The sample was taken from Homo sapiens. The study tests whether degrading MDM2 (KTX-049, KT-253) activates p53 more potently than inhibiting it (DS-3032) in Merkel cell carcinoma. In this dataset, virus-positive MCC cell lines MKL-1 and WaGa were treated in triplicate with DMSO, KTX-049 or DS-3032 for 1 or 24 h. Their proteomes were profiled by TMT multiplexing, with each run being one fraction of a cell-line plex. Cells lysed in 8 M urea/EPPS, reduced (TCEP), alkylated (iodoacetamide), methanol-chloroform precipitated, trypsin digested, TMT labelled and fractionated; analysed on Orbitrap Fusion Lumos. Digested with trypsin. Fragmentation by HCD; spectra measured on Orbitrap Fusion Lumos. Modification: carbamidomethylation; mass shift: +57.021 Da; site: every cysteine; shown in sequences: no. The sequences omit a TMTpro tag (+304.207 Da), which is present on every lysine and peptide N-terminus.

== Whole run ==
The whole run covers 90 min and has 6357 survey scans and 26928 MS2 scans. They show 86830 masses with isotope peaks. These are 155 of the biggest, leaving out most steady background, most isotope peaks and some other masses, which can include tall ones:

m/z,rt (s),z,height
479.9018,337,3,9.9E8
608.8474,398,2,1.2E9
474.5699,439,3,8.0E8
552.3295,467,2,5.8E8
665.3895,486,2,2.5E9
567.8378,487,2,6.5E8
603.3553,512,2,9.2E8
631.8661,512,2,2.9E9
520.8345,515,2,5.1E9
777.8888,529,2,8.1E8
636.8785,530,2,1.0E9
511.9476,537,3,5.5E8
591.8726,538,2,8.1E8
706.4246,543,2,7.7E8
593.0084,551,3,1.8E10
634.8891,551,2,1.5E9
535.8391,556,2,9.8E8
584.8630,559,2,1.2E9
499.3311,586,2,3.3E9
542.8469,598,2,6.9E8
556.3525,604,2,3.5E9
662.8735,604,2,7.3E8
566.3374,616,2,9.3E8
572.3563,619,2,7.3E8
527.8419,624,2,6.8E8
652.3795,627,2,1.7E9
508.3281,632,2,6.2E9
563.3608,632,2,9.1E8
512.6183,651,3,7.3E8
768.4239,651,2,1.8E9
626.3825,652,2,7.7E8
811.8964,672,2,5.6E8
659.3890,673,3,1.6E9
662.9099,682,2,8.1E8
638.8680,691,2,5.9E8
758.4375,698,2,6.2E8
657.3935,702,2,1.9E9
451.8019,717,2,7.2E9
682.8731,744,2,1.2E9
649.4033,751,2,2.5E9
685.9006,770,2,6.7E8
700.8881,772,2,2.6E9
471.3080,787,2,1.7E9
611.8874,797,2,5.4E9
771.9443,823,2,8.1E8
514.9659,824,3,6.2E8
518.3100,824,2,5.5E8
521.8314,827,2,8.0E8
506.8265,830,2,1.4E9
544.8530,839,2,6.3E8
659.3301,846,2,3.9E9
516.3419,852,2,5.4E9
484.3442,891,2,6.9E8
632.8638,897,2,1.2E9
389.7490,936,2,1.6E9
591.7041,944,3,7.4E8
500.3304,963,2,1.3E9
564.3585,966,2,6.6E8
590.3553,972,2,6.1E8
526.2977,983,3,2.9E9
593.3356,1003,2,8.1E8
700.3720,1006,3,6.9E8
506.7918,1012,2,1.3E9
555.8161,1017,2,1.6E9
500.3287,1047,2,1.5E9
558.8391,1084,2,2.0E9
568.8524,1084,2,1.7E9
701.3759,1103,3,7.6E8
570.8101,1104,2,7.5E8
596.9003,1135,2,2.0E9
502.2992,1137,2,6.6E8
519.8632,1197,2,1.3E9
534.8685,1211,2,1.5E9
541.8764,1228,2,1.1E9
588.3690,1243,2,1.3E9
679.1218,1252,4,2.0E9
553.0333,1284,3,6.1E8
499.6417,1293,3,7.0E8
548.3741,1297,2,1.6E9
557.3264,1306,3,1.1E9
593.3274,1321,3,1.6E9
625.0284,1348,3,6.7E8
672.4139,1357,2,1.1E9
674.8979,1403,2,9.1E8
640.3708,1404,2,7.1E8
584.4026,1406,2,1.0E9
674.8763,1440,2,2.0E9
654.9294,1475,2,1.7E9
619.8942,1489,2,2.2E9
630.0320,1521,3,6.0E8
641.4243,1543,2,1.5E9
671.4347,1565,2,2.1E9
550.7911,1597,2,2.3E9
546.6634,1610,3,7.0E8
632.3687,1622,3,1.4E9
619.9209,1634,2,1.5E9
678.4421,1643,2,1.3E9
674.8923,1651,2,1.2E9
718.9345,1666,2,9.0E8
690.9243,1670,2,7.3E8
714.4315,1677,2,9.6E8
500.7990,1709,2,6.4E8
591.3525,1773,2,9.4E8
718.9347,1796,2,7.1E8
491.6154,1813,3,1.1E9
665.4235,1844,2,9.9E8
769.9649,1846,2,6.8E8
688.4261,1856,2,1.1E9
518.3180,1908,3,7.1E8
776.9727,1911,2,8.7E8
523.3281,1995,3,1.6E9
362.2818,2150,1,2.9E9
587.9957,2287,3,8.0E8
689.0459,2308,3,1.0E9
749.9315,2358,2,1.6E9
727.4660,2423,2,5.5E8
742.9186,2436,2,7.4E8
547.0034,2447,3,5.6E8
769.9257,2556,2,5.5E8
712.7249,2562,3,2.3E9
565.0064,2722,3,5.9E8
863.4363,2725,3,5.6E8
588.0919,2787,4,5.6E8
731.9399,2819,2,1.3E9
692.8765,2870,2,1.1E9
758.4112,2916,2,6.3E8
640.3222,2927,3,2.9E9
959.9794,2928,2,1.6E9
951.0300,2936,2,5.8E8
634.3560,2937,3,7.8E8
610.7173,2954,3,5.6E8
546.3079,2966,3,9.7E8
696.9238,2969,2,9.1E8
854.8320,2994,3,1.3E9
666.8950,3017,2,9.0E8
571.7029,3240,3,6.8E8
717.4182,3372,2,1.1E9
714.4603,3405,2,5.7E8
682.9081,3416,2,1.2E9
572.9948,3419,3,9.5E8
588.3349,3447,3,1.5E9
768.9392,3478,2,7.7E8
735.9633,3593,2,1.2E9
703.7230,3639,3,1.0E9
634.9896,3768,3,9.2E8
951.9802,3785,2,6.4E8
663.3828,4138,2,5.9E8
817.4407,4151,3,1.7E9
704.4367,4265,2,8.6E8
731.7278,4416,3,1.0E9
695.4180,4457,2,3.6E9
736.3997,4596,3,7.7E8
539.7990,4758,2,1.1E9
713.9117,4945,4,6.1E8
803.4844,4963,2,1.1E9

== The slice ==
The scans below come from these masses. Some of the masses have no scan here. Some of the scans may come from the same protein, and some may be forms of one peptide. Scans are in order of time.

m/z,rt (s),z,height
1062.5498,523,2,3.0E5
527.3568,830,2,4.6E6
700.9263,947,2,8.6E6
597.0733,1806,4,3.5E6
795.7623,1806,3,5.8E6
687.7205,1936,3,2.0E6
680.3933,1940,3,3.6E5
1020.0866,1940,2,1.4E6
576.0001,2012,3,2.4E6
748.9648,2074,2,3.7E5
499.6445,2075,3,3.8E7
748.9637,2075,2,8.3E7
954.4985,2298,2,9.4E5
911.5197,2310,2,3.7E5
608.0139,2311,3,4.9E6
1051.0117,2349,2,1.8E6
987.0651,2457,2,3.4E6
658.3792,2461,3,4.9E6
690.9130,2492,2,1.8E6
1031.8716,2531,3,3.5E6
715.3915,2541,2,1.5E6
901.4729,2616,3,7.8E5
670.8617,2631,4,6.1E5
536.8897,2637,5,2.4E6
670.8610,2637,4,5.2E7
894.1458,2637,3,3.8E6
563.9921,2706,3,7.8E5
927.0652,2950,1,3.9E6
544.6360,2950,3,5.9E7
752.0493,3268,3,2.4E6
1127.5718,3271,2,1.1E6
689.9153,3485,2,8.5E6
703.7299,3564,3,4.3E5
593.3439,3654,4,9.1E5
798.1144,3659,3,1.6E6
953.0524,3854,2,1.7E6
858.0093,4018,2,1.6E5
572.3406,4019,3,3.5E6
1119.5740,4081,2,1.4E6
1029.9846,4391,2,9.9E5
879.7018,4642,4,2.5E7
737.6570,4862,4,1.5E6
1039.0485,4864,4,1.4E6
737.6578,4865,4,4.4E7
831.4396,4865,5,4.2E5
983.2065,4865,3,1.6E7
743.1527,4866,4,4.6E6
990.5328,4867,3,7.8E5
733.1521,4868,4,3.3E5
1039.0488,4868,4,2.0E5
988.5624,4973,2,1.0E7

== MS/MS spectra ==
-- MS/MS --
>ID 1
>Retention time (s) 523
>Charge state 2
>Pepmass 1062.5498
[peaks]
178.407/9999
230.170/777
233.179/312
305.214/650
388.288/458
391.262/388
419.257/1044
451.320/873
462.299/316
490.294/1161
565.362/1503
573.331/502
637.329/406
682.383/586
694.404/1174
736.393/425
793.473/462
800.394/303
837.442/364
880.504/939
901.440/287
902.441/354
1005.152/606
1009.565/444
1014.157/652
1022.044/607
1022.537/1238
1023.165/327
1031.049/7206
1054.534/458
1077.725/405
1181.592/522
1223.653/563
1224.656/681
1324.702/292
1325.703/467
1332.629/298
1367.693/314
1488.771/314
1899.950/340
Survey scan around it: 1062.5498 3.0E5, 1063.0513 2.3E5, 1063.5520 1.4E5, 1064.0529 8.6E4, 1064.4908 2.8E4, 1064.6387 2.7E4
What each peak is: [(565.36, "y2"), (694.40, "y3"), (490.29, "b2"), (419.26, "b1"), (880.50, "y5"), (451.32, "y1"), (1224.66, "y8 iso1"), (305.21, "tag ion"), (1223.65, "y8"), (573.33, "b3-CH4SO"), (1325.70, "y9 iso1"), (793.47, "y4"), (736.39, "b4-CH4SO"), (637.33, "b3"), (391.26, "a1"), (837.44, "b5-CH4SO"), (462.30, "a2"), (800.39, "b4"), (1324.70, "y9"), (901.44, "b5")]
Putative peptide: NAM(+15.99)YTSQQSVENK
Estimated confidence: almost certain, 99%
Source protein: Tetratricopeptide repeat protein 28 (TTC28, Q96AY4)

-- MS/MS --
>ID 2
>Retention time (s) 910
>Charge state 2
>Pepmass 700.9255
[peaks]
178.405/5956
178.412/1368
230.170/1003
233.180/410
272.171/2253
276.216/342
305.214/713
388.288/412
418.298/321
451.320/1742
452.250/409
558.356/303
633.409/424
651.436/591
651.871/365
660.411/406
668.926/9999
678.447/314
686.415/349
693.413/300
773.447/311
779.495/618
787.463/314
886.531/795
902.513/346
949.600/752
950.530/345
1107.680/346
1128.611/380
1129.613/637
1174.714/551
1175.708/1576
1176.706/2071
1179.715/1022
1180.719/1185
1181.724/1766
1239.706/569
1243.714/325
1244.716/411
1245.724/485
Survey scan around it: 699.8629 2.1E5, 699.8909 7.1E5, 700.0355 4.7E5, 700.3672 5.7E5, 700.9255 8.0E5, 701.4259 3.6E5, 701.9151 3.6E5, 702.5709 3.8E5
What each peak is: [(668.93, "p-CH4SO^2"), (451.32, "y1"), (886.53, "b6-CH4SO"), (949.60, "y6"), (305.21, "tag ion"), (779.50, "y4"), (452.25, "b1"), (950.53, "b6"), (678.45, "y3"), (773.45, "b5-CH4SO"), (558.36, "b3-CH4SO")]
Putative peptide: M(+15.99)AVTNLK
Estimated confidence: less likely, 35%
Other possibilities: M(+15.99)AVQISK (less likely, 25%)
Source protein: Exocyst complex component 2 (EXOC2, Q96KP1), if the peptide is right

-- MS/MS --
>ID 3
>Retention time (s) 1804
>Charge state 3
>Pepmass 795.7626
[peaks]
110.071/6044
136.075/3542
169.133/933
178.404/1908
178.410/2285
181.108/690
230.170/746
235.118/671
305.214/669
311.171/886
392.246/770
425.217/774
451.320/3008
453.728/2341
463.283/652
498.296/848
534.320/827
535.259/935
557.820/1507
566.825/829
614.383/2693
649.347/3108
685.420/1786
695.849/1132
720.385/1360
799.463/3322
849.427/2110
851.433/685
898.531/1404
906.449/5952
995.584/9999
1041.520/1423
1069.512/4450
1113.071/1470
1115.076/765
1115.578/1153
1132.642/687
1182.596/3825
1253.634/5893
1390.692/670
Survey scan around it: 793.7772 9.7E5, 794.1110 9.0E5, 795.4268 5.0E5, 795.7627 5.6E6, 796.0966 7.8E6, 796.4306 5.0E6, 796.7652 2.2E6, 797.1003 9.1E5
What each peak is: [(995.58, "y6"), (110.07, "imm. H"), (906.45, "b7"), (1253.63, "b10"), (1069.51, "b8"), (1182.60, "b9"), (136.08, "imm. Y"), (799.46, "y4"), (649.35, "b4"), (451.32, "y1"), (614.38, "y2"), (849.43, "b6"), (685.42, "y3"), (1041.52, "a8"), (898.53, "y5"), (720.39, "b5"), (695.85, "b11^2"), (311.17, "internal-PVN"), (498.30, "y6^2"), (566.83, "y7^2"), (534.32, "b3"), (392.25, "b1"), (1132.64, "y7"), (235.12, "internal-HP"), (1390.69, "b11"), (305.21, "tag ion"), (463.28, "b2")]
Putative peptide: SAADAEGYLAHPVNAYK
Estimated confidence: almost certain, 99%
Source protein: Prolyl 4-hydroxylase subunit alpha-2 (P4HA2, O15460)

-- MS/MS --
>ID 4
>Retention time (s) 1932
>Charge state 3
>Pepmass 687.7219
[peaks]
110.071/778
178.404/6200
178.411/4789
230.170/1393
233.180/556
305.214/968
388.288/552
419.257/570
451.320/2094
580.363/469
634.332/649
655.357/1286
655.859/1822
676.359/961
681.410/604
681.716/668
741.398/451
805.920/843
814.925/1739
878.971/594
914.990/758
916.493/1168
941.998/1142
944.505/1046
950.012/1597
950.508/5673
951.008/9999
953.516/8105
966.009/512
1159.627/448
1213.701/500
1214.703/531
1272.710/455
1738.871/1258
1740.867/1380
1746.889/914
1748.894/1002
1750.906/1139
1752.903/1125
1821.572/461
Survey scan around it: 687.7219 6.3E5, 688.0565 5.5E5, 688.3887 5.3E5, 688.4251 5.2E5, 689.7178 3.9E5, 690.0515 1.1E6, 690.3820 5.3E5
What each peak is: no ion series assigned
Putative peptide: no confident match

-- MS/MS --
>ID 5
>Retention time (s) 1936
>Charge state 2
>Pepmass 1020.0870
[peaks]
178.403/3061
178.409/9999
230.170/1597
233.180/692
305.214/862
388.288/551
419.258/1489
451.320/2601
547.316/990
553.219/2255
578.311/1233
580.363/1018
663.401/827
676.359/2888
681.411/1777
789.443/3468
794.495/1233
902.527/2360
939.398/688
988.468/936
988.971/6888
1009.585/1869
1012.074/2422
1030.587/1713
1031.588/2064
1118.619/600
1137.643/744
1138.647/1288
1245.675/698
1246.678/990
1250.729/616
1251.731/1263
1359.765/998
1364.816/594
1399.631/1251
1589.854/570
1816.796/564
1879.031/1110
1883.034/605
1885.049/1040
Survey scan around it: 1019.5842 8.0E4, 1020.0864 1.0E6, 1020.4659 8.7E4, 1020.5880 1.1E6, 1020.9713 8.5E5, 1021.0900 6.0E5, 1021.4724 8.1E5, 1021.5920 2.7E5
What each peak is: [(789.44, "b4"), (676.36, "b3"), (451.32, "y1"), (902.53, "b5"), (1031.59, "b6 iso1"), (1009.59, "y6"), (681.41, "y3"), (1030.59, "b6"), (419.26, "b1"), (794.50, "y4"), (580.36, "y2"), (547.32, "b2"), (1246.68, "b8 iso1"), (305.21, "tag ion"), (663.40, "y3-H2O"), (1137.64, "y7"), (1245.68, "b8"), (1250.73, "y8")]
Putative peptide: NQELLQSQLTEK
Estimated confidence: almost certain, 99%
Source protein: General vesicular transport factor p115 (USO1, O60763)

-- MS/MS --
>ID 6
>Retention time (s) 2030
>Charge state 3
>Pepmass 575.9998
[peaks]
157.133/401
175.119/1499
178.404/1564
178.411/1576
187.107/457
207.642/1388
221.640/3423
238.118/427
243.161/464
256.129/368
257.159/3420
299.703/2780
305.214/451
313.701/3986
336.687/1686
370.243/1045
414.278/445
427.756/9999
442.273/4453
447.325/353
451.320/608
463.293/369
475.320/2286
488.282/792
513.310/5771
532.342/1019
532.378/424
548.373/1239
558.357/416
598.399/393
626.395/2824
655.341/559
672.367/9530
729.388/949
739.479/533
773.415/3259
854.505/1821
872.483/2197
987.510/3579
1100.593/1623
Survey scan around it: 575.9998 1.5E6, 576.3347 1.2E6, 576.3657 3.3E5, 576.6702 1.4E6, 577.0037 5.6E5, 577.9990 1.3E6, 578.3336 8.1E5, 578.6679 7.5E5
What each peak is: [(427.76, "b5^2"), (672.37, "y6"), (513.31, "b2"), (442.27, "b1"), (313.70, "b3^2"), (987.51, "y9"), (221.64, "b1^2"), (257.16, "b2^2"), (773.42, "y7"), (626.40, "b3"), (872.48, "y8"), (854.51, "b5"), (336.69, "y6^2"), (1100.59, "y10"), (175.12, "y1"), (370.24, "b4^2"), (488.28, "y4"), (655.34, "y6-NH3"), (739.48, "b4"), (305.21, "tag ion"), (414.28, "a1"), (238.12, "internal-PSA-H2O"), (598.40, "a3"), (256.13, "internal-PSA")]
Putative peptide: HALLDVTPSAIER
Estimated confidence: almost certain, 99%
Source protein: Tight junction protein ZO-3 (TJP3, O95049)

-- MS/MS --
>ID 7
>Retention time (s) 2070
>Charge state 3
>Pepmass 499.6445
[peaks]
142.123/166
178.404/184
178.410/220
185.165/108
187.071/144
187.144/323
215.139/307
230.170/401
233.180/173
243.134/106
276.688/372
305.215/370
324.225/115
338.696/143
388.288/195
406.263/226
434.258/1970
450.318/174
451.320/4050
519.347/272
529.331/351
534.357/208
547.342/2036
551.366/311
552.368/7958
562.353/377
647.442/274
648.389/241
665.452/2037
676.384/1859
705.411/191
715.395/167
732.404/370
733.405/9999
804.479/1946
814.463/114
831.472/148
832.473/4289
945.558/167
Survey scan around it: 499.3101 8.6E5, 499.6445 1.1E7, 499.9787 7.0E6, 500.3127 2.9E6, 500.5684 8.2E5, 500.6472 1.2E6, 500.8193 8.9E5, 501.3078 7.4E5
What each peak is: [(733.41, "b4"), (552.37, "y2"), (832.47, "b5"), (451.32, "y1"), (665.45, "y3"), (547.34, "b2"), (434.26, "b1"), (804.48, "a5"), (676.38, "b3"), (276.69, "y2^2"), (305.22, "tag ion"), (529.33, "b2-H2O"), (187.14, "internal-IT-CO"), (215.14, "internal-IT"), (647.44, "y3-H2O"), (519.35, "a2"), (648.39, "a3"), (406.26, "a1"), (534.36, "y2-H2O"), (705.41, "a4"), (715.40, "b4-H2O"), (945.56, "b6"), (187.07, "internal-EG"), (324.23, "y3-H2O^2"), (814.46, "b5-H2O"), (243.13, "internal-LE")]
Putative peptide: ELEGVITK
Estimated confidence: almost certain, 99%
Source protein: General vesicular transport factor p115 (USO1, O60763)

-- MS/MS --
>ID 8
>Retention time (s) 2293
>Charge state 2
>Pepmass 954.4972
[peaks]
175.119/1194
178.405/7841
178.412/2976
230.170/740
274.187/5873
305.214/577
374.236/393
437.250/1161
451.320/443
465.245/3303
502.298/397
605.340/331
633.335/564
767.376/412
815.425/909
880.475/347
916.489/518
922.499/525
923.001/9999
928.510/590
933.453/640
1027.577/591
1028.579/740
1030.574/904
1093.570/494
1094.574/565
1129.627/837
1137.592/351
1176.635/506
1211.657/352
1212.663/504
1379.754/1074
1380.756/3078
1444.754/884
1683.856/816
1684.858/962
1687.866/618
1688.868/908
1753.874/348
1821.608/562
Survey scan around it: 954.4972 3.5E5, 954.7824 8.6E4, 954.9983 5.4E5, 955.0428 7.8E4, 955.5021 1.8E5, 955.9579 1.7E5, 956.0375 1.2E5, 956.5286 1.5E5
What each peak is: [(274.19, "y2"), (465.25, "b1"), (175.12, "y1"), (437.25, "a1"), (1379.75, "y13-CH4SO"), (815.43, "y7"), (1028.58, "y9 iso1"), (1027.58, "y9"), (928.51, "y8"), (305.21, "tag ion"), (1094.57, "b7 iso1"), (633.34, "b3"), (922.50, "p-CH4SO^2"), (916.49, "b6-CH4SO"), (1212.66, "y11-CH4SO iso1"), (1093.57, "b7"), (502.30, "y4"), (1211.66, "y11-CH4SO"), (605.34, "a3")]
Putative peptide: CPAM(+15.99)TVLPSEIDVR
Estimated confidence: almost certain, 99%
Source protein: Plexin-D1 (PLXND1, Q9Y4D7)

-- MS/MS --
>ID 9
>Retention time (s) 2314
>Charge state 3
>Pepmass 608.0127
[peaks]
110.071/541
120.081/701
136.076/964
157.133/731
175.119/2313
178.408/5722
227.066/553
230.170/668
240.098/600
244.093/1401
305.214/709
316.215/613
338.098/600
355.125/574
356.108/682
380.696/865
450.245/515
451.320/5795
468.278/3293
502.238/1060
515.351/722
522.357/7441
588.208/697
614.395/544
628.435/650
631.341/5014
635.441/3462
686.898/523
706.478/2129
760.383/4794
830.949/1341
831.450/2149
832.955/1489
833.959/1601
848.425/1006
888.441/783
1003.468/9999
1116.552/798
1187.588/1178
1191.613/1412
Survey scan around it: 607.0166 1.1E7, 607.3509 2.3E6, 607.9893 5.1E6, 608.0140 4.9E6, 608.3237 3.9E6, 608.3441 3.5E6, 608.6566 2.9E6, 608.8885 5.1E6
What each peak is: [(1003.47, "b5"), (522.36, "y2"), (451.32, "y1"), (631.34, "b2"), (760.38, "b3"), (635.44, "y3"), (468.28, "b1"), (706.48, "y4"), (244.09, "internal-QD"), (1187.59, "b7"), (136.08, "imm. Y"), (1116.55, "b6"), (888.44, "b4"), (305.21, "tag ion")]
Putative peptide: YYEQDLALAK
Estimated confidence: almost certain, 99%
Source protein: Tetratricopeptide repeat protein 28 (TTC28, Q96AY4)

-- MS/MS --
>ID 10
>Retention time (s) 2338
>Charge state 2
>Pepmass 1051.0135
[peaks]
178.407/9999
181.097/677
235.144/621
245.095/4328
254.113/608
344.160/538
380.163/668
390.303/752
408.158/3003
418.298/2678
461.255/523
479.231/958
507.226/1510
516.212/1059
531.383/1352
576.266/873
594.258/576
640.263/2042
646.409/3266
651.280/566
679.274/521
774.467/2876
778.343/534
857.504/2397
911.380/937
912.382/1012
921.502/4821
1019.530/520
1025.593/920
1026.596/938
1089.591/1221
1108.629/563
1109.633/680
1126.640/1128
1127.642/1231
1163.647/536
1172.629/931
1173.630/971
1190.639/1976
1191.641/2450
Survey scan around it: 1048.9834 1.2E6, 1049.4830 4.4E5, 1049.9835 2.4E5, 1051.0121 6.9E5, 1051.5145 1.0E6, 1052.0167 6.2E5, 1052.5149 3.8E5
What each peak is: [(921.50, "b5"), (646.41, "b3"), (408.16, "internal-PM(+15.99)Y"), (774.47, "b4"), (418.30, "b1"), (1191.64, "b8 iso1"), (857.50, "b5-CH4SO"), (640.26, "y5"), (1190.64, "b8"), (507.23, "internal-PM(+15.99)YV"), (531.38, "b2"), (1127.64, "b8-CH4SO iso1"), (1089.59, "b7"), (1126.64, "b8-CH4SO"), (516.21, "internal-PSSPM(+15.99)"), (912.38, "y8 iso1"), (1173.63, "b8-H2O iso1"), (1026.60, "b7-CH4SO iso1"), (911.38, "y8"), (1172.63, "b8-H2O"), (1025.59, "b7-CH4SO"), (576.27, "y5-CH4SO"), (390.30, "a1"), (679.27, "internal-PSSPM(+15.99)Y")]
Putative peptide: ILDQM(+15.99)PATPSSPM(+15.99)YVD
Estimated confidence: almost certain, 99%
Source protein: Dual specificity mitogen-activated protein kinase kinase 4 (MAP2K4, P45985)

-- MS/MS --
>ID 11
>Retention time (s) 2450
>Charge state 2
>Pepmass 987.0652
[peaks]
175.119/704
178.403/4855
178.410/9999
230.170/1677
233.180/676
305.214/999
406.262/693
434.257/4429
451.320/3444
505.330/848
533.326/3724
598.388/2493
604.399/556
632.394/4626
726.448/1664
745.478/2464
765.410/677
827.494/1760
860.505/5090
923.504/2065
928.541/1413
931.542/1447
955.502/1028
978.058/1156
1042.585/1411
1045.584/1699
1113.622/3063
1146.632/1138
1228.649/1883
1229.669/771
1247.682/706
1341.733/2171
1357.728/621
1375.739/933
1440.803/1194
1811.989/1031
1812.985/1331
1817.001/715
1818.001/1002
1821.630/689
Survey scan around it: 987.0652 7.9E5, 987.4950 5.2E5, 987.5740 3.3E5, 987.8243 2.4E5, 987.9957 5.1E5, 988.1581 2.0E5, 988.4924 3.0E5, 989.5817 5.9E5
What each peak is: [(860.51, "b5"), (632.39, "b3"), (434.26, "b1"), (533.33, "b2"), (451.32, "y1"), (1113.62, "y7"), (598.39, "y2"), (745.48, "b4"), (1341.73, "y9"), (1228.65, "y8"), (827.49, "y4"), (1045.58, "b7"), (726.45, "y3"), (931.54, "b6"), (928.54, "y5"), (1042.59, "y6"), (1440.80, "y10"), (978.06, "p-H2O^2"), (1146.63, "b8"), (305.21, "tag ion"), (1375.74, "b10"), (505.33, "a2"), (1229.67, "b9-H2O"), (1247.68, "b9"), (406.26, "a1"), (1357.73, "b10-H2O"), (604.40, "a3")]
Putative peptide: EVVLDANTTQFK
Estimated confidence: almost certain, 99%
Source protein: 1-phosphatidylinositol 4,5-bisphosphate phosphodiesterase beta-3 (PLCB3, Q01970)

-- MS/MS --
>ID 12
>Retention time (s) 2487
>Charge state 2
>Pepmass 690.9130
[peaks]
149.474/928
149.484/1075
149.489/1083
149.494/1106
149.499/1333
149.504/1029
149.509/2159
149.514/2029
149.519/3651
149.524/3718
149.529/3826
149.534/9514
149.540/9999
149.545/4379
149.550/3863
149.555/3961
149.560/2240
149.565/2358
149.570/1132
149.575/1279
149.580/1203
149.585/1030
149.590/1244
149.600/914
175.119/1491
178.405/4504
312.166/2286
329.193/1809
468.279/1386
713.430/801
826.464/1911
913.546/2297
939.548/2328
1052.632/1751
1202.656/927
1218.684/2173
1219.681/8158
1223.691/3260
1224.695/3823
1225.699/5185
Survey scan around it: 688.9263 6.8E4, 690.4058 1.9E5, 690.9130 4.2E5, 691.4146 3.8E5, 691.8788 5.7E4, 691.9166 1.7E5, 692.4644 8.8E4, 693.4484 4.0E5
What each peak is: [(939.55, "b6"), (913.55, "y9"), (312.17, "y3-NH3"), (826.46, "b5"), (329.19, "y3"), (1052.63, "b7"), (175.12, "y1"), (468.28, "b1"), (713.43, "y7")]
Putative peptide: YTVTGLLPGR
Estimated confidence: highly likely, 90%
Source protein: Isoform 2 of Immunoglobulin superfamily member 22 (IGSF22, Q8N9C0-2)

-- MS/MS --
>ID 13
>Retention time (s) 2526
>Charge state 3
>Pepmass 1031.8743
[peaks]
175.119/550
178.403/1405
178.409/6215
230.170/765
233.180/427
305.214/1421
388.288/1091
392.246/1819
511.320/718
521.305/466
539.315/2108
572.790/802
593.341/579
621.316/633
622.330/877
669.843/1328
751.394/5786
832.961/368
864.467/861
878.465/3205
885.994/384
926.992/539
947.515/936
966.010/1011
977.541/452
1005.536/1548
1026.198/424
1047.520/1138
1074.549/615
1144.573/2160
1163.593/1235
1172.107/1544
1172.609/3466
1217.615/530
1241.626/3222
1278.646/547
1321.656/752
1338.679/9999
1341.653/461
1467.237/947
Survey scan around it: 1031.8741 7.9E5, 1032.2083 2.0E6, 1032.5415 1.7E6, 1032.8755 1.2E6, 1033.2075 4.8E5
What each peak is: [(1338.68, "y12"), (751.39, "b4"), (1241.63, "y11"), (878.47, "b10^2"), (1144.57, "y10"), (539.32, "b2"), (392.25, "b1"), (1005.54, "internal-PVTDCK"), (305.21, "tag ion"), (669.84, "y12^2"), (1163.59, "b8"), (1047.52, "y9"), (966.01, "y14^2"), (947.52, "b6"), (622.33, "y5"), (572.79, "y10^2"), (1321.66, "y12-NH3"), (511.32, "a2"), (621.32, "y11^2"), (593.34, "internal-CK"), (175.12, "y1"), (926.99, "b11^2"), (521.31, "b2-H2O"), (1026.20, "p-NH3^3"), (885.99, "y13^2")]
Putative peptide: SFPDPVTDCKPPPPAQEFQTAR
Estimated confidence: almost certain, 99%
Source protein: Ral GTPase-activating protein subunit beta (RALGAPB, Q86X10)

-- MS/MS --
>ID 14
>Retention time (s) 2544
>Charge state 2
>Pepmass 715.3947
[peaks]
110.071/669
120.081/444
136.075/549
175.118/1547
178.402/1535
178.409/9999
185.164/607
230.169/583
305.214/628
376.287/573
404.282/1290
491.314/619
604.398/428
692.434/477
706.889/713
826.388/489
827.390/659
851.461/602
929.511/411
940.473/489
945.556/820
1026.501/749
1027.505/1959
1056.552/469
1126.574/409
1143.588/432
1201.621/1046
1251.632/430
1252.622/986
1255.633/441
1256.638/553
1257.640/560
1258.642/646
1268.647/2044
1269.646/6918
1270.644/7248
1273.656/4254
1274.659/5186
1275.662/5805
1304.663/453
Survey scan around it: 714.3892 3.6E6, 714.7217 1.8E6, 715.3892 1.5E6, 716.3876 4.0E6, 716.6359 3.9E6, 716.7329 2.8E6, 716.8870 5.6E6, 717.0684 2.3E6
What each peak is: [(175.12, "y1"), (404.28, "b1"), (1026.50, "y9"), (305.21, "tag ion"), (491.31, "b2"), (851.46, "b5"), (376.29, "a1"), (826.39, "y7"), (120.08, "imm. F"), (604.40, "b3")]
Putative peptide: VSISCFGSLR
Estimated confidence: highly likely, 90%
Source protein: Ubiquitin carboxyl-terminal hydrolase 31 (USP31, Q70CQ4)

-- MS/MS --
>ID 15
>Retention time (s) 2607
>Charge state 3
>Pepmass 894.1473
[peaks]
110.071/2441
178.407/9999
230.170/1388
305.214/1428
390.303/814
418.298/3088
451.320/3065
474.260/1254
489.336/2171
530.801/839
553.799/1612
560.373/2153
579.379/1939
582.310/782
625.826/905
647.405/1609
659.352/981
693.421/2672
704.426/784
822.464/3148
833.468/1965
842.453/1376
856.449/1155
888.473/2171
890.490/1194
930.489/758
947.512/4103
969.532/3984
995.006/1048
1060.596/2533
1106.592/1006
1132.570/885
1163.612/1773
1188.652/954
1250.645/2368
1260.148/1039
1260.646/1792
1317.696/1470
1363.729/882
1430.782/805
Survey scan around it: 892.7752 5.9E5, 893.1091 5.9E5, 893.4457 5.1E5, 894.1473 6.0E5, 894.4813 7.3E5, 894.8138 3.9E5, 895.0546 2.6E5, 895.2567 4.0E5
What each peak is: [(947.51, "b8"), (969.53, "y5"), (822.46, "y4"), (418.30, "b1"), (451.32, "y1"), (693.42, "y3"), (1060.60, "b9"), (110.07, "imm. H"), (1250.65, "y8"), (489.34, "b2"), (888.47, "p-NH3^3"), (560.37, "b3"), (833.47, "b6"), (579.38, "y2"), (1163.61, "y7"), (553.80, "y6^2"), (647.41, "b4"), (1317.70, "b11"), (305.21, "tag ion"), (890.49, "b7"), (856.45, "b15^2"), (1106.59, "y6"), (1188.65, "b10"), (625.83, "y8^2"), (1363.73, "y9"), (390.30, "a1"), (1430.78, "b12"), (704.43, "b5"), (582.31, "y7^2")]
Putative peptide: LAASGEGGLQELSGHFENQK
Estimated confidence: almost certain, 99%
Source protein: Drebrin (DBN1, Q16643)

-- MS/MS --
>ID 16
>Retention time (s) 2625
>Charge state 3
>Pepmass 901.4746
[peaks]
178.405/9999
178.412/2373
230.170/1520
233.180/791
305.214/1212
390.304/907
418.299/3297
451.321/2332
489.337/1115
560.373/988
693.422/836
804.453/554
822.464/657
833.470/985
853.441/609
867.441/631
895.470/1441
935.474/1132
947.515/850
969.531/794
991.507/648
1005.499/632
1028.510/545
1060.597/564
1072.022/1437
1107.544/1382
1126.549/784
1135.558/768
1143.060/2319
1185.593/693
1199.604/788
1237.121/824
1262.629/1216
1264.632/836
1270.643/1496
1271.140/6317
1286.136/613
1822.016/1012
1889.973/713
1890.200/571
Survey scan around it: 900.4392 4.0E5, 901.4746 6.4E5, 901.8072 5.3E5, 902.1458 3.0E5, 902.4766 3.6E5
What each peak is: no ion series assigned
Putative peptide: none found

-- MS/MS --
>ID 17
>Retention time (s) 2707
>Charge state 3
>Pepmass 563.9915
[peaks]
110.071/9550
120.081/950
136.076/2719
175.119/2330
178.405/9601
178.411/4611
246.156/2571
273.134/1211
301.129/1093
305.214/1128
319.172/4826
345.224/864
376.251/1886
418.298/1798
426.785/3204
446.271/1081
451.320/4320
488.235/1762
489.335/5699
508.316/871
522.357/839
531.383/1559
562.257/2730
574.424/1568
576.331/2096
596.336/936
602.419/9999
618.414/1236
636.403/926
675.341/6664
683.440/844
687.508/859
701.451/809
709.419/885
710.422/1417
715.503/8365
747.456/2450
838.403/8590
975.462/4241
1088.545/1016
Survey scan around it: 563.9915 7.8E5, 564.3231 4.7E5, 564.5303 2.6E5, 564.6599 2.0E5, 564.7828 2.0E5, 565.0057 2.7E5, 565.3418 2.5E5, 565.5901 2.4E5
What each peak is: [(602.42, "b3"), (110.07, "imm. H"), (838.40, "y7"), (715.50, "b4"), (675.34, "y6"), (489.34, "b2"), (319.17, "y3"), (975.46, "y8"), (426.79, "b5^2"), (562.26, "y5"), (136.08, "imm. Y"), (175.12, "y1"), (376.25, "b1"), (488.24, "y8^2"), (574.42, "a3"), (273.13, "internal-HY-CO"), (305.21, "tag ion"), (301.13, "internal-HY"), (1088.55, "y9"), (508.32, "b6^2"), (687.51, "a4")]
Putative peptide: ALLIHYIQDSGR
Estimated confidence: almost certain, 99%
Source protein: Zinc finger and BTB domain-containing protein 8B (ZBTB8B, Q8NAP8)

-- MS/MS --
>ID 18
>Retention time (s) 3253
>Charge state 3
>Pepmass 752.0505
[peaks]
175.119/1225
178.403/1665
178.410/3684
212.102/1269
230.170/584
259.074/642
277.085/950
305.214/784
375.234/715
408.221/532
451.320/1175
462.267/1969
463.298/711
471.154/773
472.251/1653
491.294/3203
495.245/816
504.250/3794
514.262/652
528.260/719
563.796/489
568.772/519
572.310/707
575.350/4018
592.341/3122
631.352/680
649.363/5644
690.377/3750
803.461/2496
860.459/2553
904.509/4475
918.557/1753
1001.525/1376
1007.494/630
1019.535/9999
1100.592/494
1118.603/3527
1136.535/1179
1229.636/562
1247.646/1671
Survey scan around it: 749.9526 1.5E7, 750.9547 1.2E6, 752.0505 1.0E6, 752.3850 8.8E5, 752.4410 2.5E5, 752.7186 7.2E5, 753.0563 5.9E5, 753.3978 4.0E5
What each peak is: [(1019.54, "y9"), (649.36, "b3"), (904.51, "y8"), (575.35, "y5"), (690.38, "y6"), (1118.60, "y10"), (491.29, "b1"), (592.34, "b2"), (860.46, "b5"), (803.46, "y7"), (462.27, "y4"), (1247.65, "y11"), (1001.53, "y9-H2O"), (212.10, "internal-PN"), (175.12, "y1"), (1136.54, "b7"), (277.09, "internal-M(+15.99)E"), (305.21, "tag ion"), (375.23, "y3"), (463.30, "a1"), (631.35, "b3-H2O"), (259.07, "internal-M(+15.99)E-H2O"), (1007.49, "b6"), (1229.64, "y11-H2O"), (1100.59, "y10-H2O")]
Putative peptide: WTGPNM(+15.99)EVDTLDISSIR
Estimated confidence: almost certain, 99%
Source protein: 1-phosphatidylinositol 4,5-bisphosphate phosphodiesterase beta-3 (PLCB3, Q01970)

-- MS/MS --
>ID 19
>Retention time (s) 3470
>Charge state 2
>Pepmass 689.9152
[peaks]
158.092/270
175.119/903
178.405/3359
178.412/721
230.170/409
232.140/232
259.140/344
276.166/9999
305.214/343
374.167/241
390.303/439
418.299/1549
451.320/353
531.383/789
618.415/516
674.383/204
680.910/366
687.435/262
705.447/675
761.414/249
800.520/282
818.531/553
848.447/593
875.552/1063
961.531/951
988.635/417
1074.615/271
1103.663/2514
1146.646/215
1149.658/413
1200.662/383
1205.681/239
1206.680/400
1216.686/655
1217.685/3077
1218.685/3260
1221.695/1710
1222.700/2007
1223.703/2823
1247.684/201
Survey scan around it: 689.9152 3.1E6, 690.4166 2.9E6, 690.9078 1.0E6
What each peak is: [(276.17, "y2"), (1103.66, "b8"), (418.30, "b1"), (875.55, "b6"), (961.53, "y9"), (175.12, "y1"), (531.38, "b2"), (705.45, "b4"), (848.45, "y8"), (818.53, "b5"), (618.42, "b3"), (390.30, "a1"), (988.64, "b7"), (680.91, "p-H2O^2"), (259.14, "y2-NH3"), (305.21, "tag ion"), (800.52, "b5-H2O"), (158.09, "y1-NH3"), (687.44, "b4-H2O"), (761.41, "y7"), (374.17, "y3-NH3"), (674.38, "y6")]
Putative peptide: LLSSLGIDTR
Estimated confidence: almost certain, 99%
Source protein: Aftiphilin (AFTPH, Q6ULP2)

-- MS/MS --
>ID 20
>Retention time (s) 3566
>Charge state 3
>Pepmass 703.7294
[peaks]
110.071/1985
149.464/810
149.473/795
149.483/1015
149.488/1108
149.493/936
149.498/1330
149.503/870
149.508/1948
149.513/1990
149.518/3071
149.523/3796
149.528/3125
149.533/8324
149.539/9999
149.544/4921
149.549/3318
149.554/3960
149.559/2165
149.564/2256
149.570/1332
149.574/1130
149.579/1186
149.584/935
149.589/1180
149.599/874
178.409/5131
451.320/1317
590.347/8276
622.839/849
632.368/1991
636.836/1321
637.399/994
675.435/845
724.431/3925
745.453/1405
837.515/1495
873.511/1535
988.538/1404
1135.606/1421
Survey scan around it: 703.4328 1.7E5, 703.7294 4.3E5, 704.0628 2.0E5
What each peak is: [(724.43, "y3"), (632.37, "b3"), (110.07, "imm. H"), (873.51, "b5"), (837.52, "y4"), (1135.61, "b7"), (745.45, "b4"), (988.54, "b6"), (636.84, "b8^2"), (451.32, "y1"), (637.40, "y2")]
Putative peptide: NVNIQN(+0.98)FHISWK
Estimated confidence: almost certain, 98%
Source protein: Alpha-actinin-1 (ACTN1, P12814)

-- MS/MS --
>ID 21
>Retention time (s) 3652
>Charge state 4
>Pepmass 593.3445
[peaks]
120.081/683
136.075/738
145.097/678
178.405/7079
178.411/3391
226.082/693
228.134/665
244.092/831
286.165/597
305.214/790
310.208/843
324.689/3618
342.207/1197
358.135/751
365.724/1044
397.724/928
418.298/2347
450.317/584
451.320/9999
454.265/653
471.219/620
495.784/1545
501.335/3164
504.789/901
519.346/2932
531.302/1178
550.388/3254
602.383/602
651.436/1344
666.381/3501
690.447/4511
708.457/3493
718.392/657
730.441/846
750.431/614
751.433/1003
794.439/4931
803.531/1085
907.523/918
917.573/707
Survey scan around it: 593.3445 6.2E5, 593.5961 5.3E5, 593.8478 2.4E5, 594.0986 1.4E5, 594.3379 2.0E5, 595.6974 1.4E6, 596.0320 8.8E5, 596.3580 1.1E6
What each peak is: [(451.32, "y1"), (794.44, "b4"), (690.45, "y4-H2O"), (666.38, "b3"), (708.46, "y4"), (550.39, "y2"), (501.34, "b2-H2O"), (519.35, "b2"), (418.30, "b1"), (651.44, "y3"), (803.53, "y5-H2O"), (907.52, "b5"), (730.44, "b4-CH4SO"), (244.09, "internal-NE"), (305.21, "tag ion"), (358.14, "internal-NEN"), (917.57, "y6-H2O"), (226.08, "internal-NE-H2O"), (228.13, "internal-LN"), (471.22, "internal-LNEN"), (602.38, "b3-CH4SO")]
Putative peptide: LTM(+15.99)QITALNENLGTVK
Estimated confidence: almost certain, 99%
Source protein: Early endosome antigen 1 (EEA1, Q15075)

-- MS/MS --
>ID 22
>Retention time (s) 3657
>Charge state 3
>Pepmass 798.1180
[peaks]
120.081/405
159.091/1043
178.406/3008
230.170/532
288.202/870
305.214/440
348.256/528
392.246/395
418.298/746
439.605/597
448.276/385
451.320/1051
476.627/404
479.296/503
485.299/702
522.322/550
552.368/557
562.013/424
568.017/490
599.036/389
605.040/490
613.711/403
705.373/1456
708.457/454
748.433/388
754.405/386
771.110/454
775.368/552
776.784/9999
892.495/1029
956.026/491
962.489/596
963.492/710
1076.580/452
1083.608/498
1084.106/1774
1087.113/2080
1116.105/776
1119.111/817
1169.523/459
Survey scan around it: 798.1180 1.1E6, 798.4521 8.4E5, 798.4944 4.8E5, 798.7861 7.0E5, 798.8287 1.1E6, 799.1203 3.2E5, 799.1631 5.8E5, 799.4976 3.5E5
What each peak is: [(776.78, "p-CH4SO^3"), (451.32, "y1"), (418.30, "b1"), (708.46, "y4"), (305.21, "tag ion")]
Putative peptide: LTM(+15.99)QITALNENLGTVK and a sodium ion in place of a proton (+21.982 Da), position not fixed by the fragments
Estimated confidence: about even, 40%
Other possibilities: LAVYQAGAREGAERGLSAIR (less likely, 15%)
Source protein: Early endosome antigen 1 (EEA1, Q15075), if the peptide is right

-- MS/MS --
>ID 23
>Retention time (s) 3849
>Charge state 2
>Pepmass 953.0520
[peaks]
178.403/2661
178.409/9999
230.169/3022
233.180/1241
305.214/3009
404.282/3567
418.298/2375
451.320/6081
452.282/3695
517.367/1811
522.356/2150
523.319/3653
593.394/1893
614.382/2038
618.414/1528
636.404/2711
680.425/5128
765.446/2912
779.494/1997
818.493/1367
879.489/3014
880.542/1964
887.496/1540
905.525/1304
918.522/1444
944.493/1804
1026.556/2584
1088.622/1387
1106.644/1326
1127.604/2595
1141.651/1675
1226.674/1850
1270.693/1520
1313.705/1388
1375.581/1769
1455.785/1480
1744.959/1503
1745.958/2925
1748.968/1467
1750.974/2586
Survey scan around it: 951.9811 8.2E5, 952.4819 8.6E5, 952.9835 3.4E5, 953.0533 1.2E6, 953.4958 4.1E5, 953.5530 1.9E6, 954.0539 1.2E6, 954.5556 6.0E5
What each peak is: [(451.32, "y1"), (404.28, "b1"), (305.21, "tag ion"), (614.38, "y2"), (517.37, "b2"), (887.50, "y4"), (618.41, "b3"), (818.49, "b5"), (905.53, "b6")]
Putative peptide: VLTAESLSWYK
Estimated confidence: almost certain, 99%
Source protein: Dynamin-2 (DNM2, P50570) (or a close relative)

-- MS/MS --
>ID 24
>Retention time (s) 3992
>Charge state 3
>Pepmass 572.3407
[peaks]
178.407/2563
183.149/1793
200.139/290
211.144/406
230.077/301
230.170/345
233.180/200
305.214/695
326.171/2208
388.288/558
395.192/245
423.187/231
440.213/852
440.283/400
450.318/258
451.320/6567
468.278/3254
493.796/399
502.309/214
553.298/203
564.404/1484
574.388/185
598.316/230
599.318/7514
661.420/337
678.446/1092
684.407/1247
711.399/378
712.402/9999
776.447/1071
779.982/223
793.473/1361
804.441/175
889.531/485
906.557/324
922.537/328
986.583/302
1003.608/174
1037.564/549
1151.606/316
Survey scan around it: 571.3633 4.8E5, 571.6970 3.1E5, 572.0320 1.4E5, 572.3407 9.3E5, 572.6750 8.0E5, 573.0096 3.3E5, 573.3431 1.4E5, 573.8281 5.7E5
What each peak is: [(712.40, "b3"), (599.32, "b2"), (451.32, "y1"), (468.28, "b1"), (326.17, "internal-PLD"), (183.15, "internal-LP-CO"), (564.40, "y2"), (793.47, "y4"), (684.41, "a3"), (678.45, "y3"), (776.45, "y4-NH3"), (440.21, "internal-PLDN"), (305.21, "tag ion"), (1037.56, "b6"), (889.53, "y5-NH3"), (211.14, "internal-LP"), (440.28, "a1"), (493.80, "y6-NH3^2"), (661.42, "y3-NH3"), (922.54, "b5"), (906.56, "y5"), (1151.61, "b7"), (986.58, "y6-NH3"), (230.08, "internal-DN"), (502.31, "y6^2"), (553.30, "internal-PLDNL"), (1003.61, "y6")]
Putative peptide: YMLPLDNLK
Estimated confidence: almost certain, 99%
Source protein: Dynamin-2 (DNM2, P50570) (or a close relative)

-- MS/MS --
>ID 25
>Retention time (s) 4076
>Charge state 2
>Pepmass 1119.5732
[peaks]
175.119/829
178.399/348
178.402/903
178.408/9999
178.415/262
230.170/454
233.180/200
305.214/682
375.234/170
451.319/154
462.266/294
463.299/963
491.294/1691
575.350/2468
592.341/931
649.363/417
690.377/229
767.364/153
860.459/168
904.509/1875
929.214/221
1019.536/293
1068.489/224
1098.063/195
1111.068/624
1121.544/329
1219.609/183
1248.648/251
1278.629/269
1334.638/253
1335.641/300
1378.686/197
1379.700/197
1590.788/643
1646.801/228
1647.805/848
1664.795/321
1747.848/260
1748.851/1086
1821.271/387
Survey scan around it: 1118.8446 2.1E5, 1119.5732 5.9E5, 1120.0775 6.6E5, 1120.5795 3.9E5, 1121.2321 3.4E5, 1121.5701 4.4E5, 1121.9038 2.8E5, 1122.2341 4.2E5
Compared with scan 18, the neutral mass is about 16.00 Da lighter. Recurring here: scan 18's b5, y1, y3, y4, y5, y6, y8 and y9.
What each peak is: [(575.35, "y5"), (904.51, "y8"), (491.29, "b1"), (463.30, "a1"), (592.34, "b2"), (175.12, "y1"), (305.21, "tag ion"), (1111.07, "p-NH3^2"), (649.36, "b3"), (1335.64, "b9 iso1"), (462.27, "y4"), (1019.54, "y9"), (1747.85, "y16"), (1334.64, "b9"), (690.38, "y6"), (1646.80, "y15"), (1379.70, "y12 iso1"), (1378.69, "y12"), (1219.61, "b8"), (375.23, "y3"), (860.46, "b5")]
Putative peptide: WTGPNMEVDTLDISSIR
Estimated confidence: almost certain, 99%
Source protein: 1-phosphatidylinositol 4,5-bisphosphate phosphodiesterase beta-3 (PLCB3, Q01970)

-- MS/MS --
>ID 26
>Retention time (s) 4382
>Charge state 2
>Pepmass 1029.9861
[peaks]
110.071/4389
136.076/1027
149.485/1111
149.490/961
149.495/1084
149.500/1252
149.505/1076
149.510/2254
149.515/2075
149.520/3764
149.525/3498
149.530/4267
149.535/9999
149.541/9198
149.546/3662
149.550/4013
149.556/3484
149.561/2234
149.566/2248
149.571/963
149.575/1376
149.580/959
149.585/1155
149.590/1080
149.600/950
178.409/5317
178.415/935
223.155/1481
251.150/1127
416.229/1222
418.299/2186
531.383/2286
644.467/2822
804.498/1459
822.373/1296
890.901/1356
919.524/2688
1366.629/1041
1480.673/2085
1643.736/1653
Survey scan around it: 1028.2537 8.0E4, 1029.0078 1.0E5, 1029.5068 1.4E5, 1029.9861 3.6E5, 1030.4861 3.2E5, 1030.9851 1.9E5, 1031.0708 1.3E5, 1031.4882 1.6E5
What each peak is: no ion series assigned
Putative peptide: unassigned

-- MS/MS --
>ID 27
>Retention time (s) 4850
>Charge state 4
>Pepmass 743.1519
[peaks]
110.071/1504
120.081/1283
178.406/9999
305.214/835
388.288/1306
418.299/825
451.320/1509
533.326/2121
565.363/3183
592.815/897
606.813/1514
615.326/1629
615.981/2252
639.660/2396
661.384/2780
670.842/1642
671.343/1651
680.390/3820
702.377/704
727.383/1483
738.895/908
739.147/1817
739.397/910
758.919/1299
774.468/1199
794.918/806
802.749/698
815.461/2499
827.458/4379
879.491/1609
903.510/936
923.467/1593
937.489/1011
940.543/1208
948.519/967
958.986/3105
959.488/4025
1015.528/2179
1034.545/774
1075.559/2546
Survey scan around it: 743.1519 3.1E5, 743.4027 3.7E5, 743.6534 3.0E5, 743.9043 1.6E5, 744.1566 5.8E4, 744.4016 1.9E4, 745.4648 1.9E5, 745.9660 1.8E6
What each peak is: [(827.46, "y4"), (959.49, "b14^2 iso1"), (680.39, "y3"), (565.36, "y2"), (958.99, "b14^2"), (661.38, "b3"), (1075.56, "b7"), (815.46, "y11^2"), (1015.53, "b15^2"), (533.33, "b2"), (739.15, "p-NH3^4 iso1"), (671.34, "b9^2 iso1"), (670.84, "b9^2"), (879.49, "y12^2"), (923.47, "b13^2"), (606.81, "b8^2"), (451.32, "y1"), (110.07, "imm. H"), (727.38, "b10^2"), (758.92, "y10^2"), (120.08, "imm. F"), (940.54, "y5"), (774.47, "b4"), (903.51, "b5"), (739.40, "p-NH3^4 iso2"), (738.90, "p-NH3^4"), (305.21, "tag ion"), (418.30, "b1"), (702.38, "y9^2")]
Putative peptide: IDQLEGDHQLIQEALIFDNK and a sodium ion in place of a proton (+21.982 Da), position not fixed by the fragments
Estimated confidence: highly likely, 90%
Source protein: Alpha-actinin-1 (ACTN1, P12814)

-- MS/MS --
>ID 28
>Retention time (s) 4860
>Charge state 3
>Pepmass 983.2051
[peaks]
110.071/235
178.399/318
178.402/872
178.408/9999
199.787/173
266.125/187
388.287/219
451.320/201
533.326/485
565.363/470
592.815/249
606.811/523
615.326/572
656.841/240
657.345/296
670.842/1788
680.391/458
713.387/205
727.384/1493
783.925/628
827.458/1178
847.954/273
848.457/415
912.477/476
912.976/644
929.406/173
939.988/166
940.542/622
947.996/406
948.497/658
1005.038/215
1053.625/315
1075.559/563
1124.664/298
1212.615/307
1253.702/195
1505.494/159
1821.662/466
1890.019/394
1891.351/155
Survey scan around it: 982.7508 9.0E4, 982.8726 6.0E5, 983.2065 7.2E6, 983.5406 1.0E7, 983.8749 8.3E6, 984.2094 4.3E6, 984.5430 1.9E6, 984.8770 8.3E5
Relative to scan 27, this peptide measures about 21.99 Da lighter. The peaks in common include scan 27's b8^2, b9^2, b10^2, y1, y2, y3, y4 and y5. Moved by the same mass, divided by the ion's charge: scan 27's b13^2 to 912.48, b14^2 to 948.00.
What each peak is: [(670.84, "b9^2"), (727.38, "b10^2"), (827.46, "y4"), (948.50, "b14^2 iso1"), (912.98, "b13^2 iso1"), (783.93, "b11^2"), (940.54, "y5"), (1075.56, "b7"), (606.81, "b8^2"), (533.33, "b2"), (912.48, "b13^2"), (565.36, "y2"), (680.39, "y3"), (848.46, "b12^2 iso1"), (948.00, "b14^2"), (1053.63, "y6"), (1212.62, "b8"), (1124.66, "y7"), (847.95, "b12^2"), (110.07, "imm. H"), (451.32, "y1"), (1253.70, "y8")]
Putative peptide: IDQLEGDHQLIQEALIFDNK
Estimated confidence: almost certain, 99%
Source protein: Alpha-actinin-1 (ACTN1, P12814)

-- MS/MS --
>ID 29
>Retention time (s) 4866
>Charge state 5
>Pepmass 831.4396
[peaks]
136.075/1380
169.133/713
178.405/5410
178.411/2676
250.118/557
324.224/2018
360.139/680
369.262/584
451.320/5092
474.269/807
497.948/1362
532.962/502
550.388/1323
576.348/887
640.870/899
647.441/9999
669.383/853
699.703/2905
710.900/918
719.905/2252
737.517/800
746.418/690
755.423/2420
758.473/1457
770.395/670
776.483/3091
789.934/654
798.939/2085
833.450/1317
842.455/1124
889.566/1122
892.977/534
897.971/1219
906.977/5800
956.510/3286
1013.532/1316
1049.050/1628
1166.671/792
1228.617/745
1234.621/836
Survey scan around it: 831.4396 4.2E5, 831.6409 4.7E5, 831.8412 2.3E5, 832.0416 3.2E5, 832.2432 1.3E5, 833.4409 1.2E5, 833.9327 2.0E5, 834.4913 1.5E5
What each peak is: [(647.44, "y3"), (906.98, "b12^2"), (451.32, "y1"), (956.51, "b13^2"), (776.48, "y4"), (755.42, "b9^2"), (719.91, "b8^2"), (798.94, "b10^2"), (324.22, "y3^2"), (1049.05, "b15^2"), (758.47, "y4-H2O"), (136.08, "imm. Y"), (550.39, "y2"), (833.45, "b11-H2O^2"), (1013.53, "b14^2"), (897.97, "b12-H2O^2"), (842.46, "b11^2"), (889.57, "y5"), (710.90, "b8-H2O^2"), (640.87, "b6^2"), (576.35, "b5^2"), (669.38, "b7^2"), (737.52, "b1"), (1166.67, "y7"), (1228.62, "b18^2"), (746.42, "b9-H2O^2"), (360.14, "internal-TEE"), (789.93, "b10-H2O^2"), (369.26, "b1^2")]
Putative peptide: KPTTDEGTASSEVNATEEMSTLVNYIEPVK
Estimated confidence: almost certain, 99%
Source protein: 1-phosphatidylinositol 4,5-bisphosphate phosphodiesterase beta-3 (PLCB3, Q01970)

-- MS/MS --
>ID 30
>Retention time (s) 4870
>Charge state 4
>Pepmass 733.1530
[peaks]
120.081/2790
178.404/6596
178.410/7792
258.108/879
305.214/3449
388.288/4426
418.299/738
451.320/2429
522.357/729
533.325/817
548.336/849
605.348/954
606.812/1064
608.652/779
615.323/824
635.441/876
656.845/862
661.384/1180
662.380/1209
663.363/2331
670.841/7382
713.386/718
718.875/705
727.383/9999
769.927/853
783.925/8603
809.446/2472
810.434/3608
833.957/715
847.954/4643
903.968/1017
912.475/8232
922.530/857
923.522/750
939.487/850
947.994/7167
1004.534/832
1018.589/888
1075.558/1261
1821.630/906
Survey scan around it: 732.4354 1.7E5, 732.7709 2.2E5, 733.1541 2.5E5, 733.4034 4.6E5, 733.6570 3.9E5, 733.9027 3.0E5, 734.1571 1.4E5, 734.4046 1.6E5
Relative to scan 28, this peptide measures about 18.01 Da lighter. The peaks in common include that scan's b8^2, b9^2, b10^2, b11^2, b12^2, b13^2, b14^2 and y1. Shifted by that mass: that scan's y3 to 662.38, y4 to 809.45, y5 to 922.53.
What each peak is: [(727.38, "b10^2"), (783.93, "b11^2"), (912.48, "b13^2"), (670.84, "b9^2"), (947.99, "b14^2"), (847.95, "b12^2"), (305.21, "tag ion"), (120.08, "imm. F"), (809.45, "y4"), (451.32, "y1"), (1075.56, "b7"), (662.38, "y3"), (661.38, "b3"), (606.81, "b8^2"), (903.97, "b13-NH3^2"), (1018.59, "y6-NH3"), (258.11, "internal-QE"), (922.53, "y5"), (939.49, "b14-NH3^2"), (548.34, "y2-NH3"), (1004.53, "b15^2"), (533.33, "b2"), (418.30, "b1"), (718.88, "b10-NH3^2")]
Putative peptide: IDQLEGDHQLIQEALIFD(-18.01)NK
Estimated confidence: highly likely, 90%
Source protein: Alpha-actinin-1 (ACTN1, P12814)

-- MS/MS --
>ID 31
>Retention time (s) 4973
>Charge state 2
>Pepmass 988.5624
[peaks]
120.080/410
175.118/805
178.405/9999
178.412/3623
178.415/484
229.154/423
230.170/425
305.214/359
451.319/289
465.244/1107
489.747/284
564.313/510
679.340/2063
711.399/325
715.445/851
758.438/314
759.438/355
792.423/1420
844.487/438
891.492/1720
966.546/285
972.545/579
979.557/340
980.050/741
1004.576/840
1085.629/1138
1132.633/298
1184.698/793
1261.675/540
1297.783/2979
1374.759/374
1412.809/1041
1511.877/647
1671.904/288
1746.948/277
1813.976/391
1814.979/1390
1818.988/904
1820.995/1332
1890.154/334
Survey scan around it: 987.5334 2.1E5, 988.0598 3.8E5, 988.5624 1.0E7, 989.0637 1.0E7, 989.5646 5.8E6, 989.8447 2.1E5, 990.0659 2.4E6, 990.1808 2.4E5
What each peak is: [(1297.78, "y11"), (679.34, "b3"), (891.49, "b5"), (792.42, "b4"), (1085.63, "y9"), (465.24, "b1"), (1412.81, "y12"), (715.45, "y6"), (1004.58, "b6"), (175.12, "y1"), (1184.70, "y10"), (980.05, "p-NH3^2"), (1511.88, "y13"), (972.55, "y8"), (1261.68, "b8"), (564.31, "b2"), (844.49, "y7"), (1374.76, "b9"), (305.21, "tag ion"), (979.56, "p-H2O^2"), (1132.63, "b7")]
Putative peptide: CVDLVIQELINTVR
Estimated confidence: almost certain, 99%
Source protein: Dynamin-2 (DNM2, P50570)

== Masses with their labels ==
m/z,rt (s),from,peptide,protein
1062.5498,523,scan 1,NAM(+15.99)YTSQQSVENK,TTC28
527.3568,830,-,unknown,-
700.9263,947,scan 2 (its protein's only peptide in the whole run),M(+15.99)AVTNLK (only a guess),"EXOC2, if the peptide is right (rests on one peptide)"
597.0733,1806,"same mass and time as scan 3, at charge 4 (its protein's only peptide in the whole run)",SAADAEGYLAHPVNAYK,P4HA2 (rests on one peptide)
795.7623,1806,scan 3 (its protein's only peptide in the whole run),SAADAEGYLAHPVNAYK,P4HA2 (rests on one peptide)
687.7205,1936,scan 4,unknown,-
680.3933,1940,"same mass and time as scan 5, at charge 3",NQELLQSQLTEK,USO1
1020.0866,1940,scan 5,NQELLQSQLTEK,USO1
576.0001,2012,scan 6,HALLDVTPSAIER,TJP3
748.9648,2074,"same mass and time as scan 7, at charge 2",ELEGVITK,USO1
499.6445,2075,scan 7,ELEGVITK,USO1
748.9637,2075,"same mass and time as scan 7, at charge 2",ELEGVITK,USO1
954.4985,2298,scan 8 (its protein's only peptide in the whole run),CPAM(+15.99)TVLPSEIDVR,PLXND1 (rests on one peptide)
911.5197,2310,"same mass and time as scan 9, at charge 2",YYEQDLALAK,TTC28
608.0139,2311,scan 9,YYEQDLALAK,TTC28
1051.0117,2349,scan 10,ILDQM(+15.99)PATPSSPM(+15.99)YVD,MAP2K4
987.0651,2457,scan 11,EVVLDANTTQFK,PLCB3
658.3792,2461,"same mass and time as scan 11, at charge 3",EVVLDANTTQFK,PLCB3
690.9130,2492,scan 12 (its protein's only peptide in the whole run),YTVTGLLPGR,IGSF22 (rests on one peptide)
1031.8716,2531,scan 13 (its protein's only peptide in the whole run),SFPDPVTDCKPPPPAQEFQTAR,RALGAPB (rests on one peptide)
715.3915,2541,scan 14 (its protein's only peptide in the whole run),VSISCFGSLR,USP31 (rests on one peptide)
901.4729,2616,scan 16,unknown,-
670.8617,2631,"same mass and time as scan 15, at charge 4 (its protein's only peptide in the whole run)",LAASGEGGLQELSGHFENQK,DBN1 (rests on one peptide)
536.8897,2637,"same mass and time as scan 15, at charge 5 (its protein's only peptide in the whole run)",LAASGEGGLQELSGHFENQK,DBN1 (rests on one peptide)
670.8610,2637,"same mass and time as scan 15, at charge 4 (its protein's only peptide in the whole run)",LAASGEGGLQELSGHFENQK,DBN1 (rests on one peptide)
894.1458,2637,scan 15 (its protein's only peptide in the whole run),LAASGEGGLQELSGHFENQK,DBN1 (rests on one peptide)
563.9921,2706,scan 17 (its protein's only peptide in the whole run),ALLIHYIQDSGR,ZBTB8B (rests on one peptide)
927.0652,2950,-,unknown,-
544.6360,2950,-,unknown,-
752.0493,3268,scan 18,WTGPNM(+15.99)EVDTLDISSIR,PLCB3
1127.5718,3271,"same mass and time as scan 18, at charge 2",WTGPNM(+15.99)EVDTLDISSIR,PLCB3
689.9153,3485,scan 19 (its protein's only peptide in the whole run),LLSSLGIDTR,AFTPH (rests on one peptide)
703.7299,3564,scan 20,NVNIQN(+0.98)FHISWK,ACTN1
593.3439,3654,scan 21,LTM(+15.99)QITALNENLGTVK,EEA1
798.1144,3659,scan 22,"LTM(+15.99)QITALNENLGTVK and a sodium ion in place of a proton (+21.982 Da), position not fixed by the fragments (only a guess)","EEA1, if the peptide is right"
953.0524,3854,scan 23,VLTAESLSWYK,DNM2 (or a close relative)
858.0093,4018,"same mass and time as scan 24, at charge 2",YMLPLDNLK,DNM2 (or a close relative)
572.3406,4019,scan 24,YMLPLDNLK,DNM2 (or a close relative)
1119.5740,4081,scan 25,WTGPNMEVDTLDISSIR,PLCB3
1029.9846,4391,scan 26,unknown,-
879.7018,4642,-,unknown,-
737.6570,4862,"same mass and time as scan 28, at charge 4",IDQLEGDHQLIQEALIFDNK,ACTN1
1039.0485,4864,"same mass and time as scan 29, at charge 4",KPTTDEGTASSEVNATEEMSTLVNYIEPVK,PLCB3
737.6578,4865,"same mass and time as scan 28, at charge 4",IDQLEGDHQLIQEALIFDNK,ACTN1
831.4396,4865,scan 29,KPTTDEGTASSEVNATEEMSTLVNYIEPVK,PLCB3
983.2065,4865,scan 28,IDQLEGDHQLIQEALIFDNK,ACTN1
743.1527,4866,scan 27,"IDQLEGDHQLIQEALIFDNK, carrying a sodium ion in place of a proton (+21.982 Da) at an undetermined site",ACTN1
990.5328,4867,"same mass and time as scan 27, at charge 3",IDQLEGDHQLIQEALIFDNK with a sodium ion in place of a proton (+21.982 Da) (unlocalised),ACTN1
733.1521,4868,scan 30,IDQLEGDHQLIQEALIFD(-18.01)NK,ACTN1
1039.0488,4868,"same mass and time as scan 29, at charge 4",KPTTDEGTASSEVNATEEMSTLVNYIEPVK,PLCB3
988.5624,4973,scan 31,CVDLVIQELINTVR,DNM2

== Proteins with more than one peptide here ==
- Scans 1 and 9: 2 peptides of Tetratricopeptide repeat protein 28 (TTC28, Q96AY4). These scans cover residues 656-665 and 1762-1774 of its 2481 residues.
- Scans 5 and 7: 2 peptides of General vesicular transport factor p115 (USO1, O60763). These scans cover residues 619-626 and 745-756 of its 962 residues.
- Scans 11, 18, 25 and 29: 3 peptides of 1-phosphatidylinositol 4,5-bisphosphate phosphodiesterase beta-3 (PLCB3, Q01970). These scans cover residues 54-70, 572-601 and 1070-1081 of its 1234 residues.
- Scans 20, 27, 28 and 30: 2 peptides of Alpha-actinin-1 (ACTN1, P12814). These scans cover residues 163-174 and 685-704 of its 892 residues.
- Scans 23, 24 and 31: 3 peptides of Dynamin-2 (DNM2, P50570). These scans cover residues 427-440, 544-554 and 563-571 of its 870 residues. 2 of the peptides could also come from a close relative.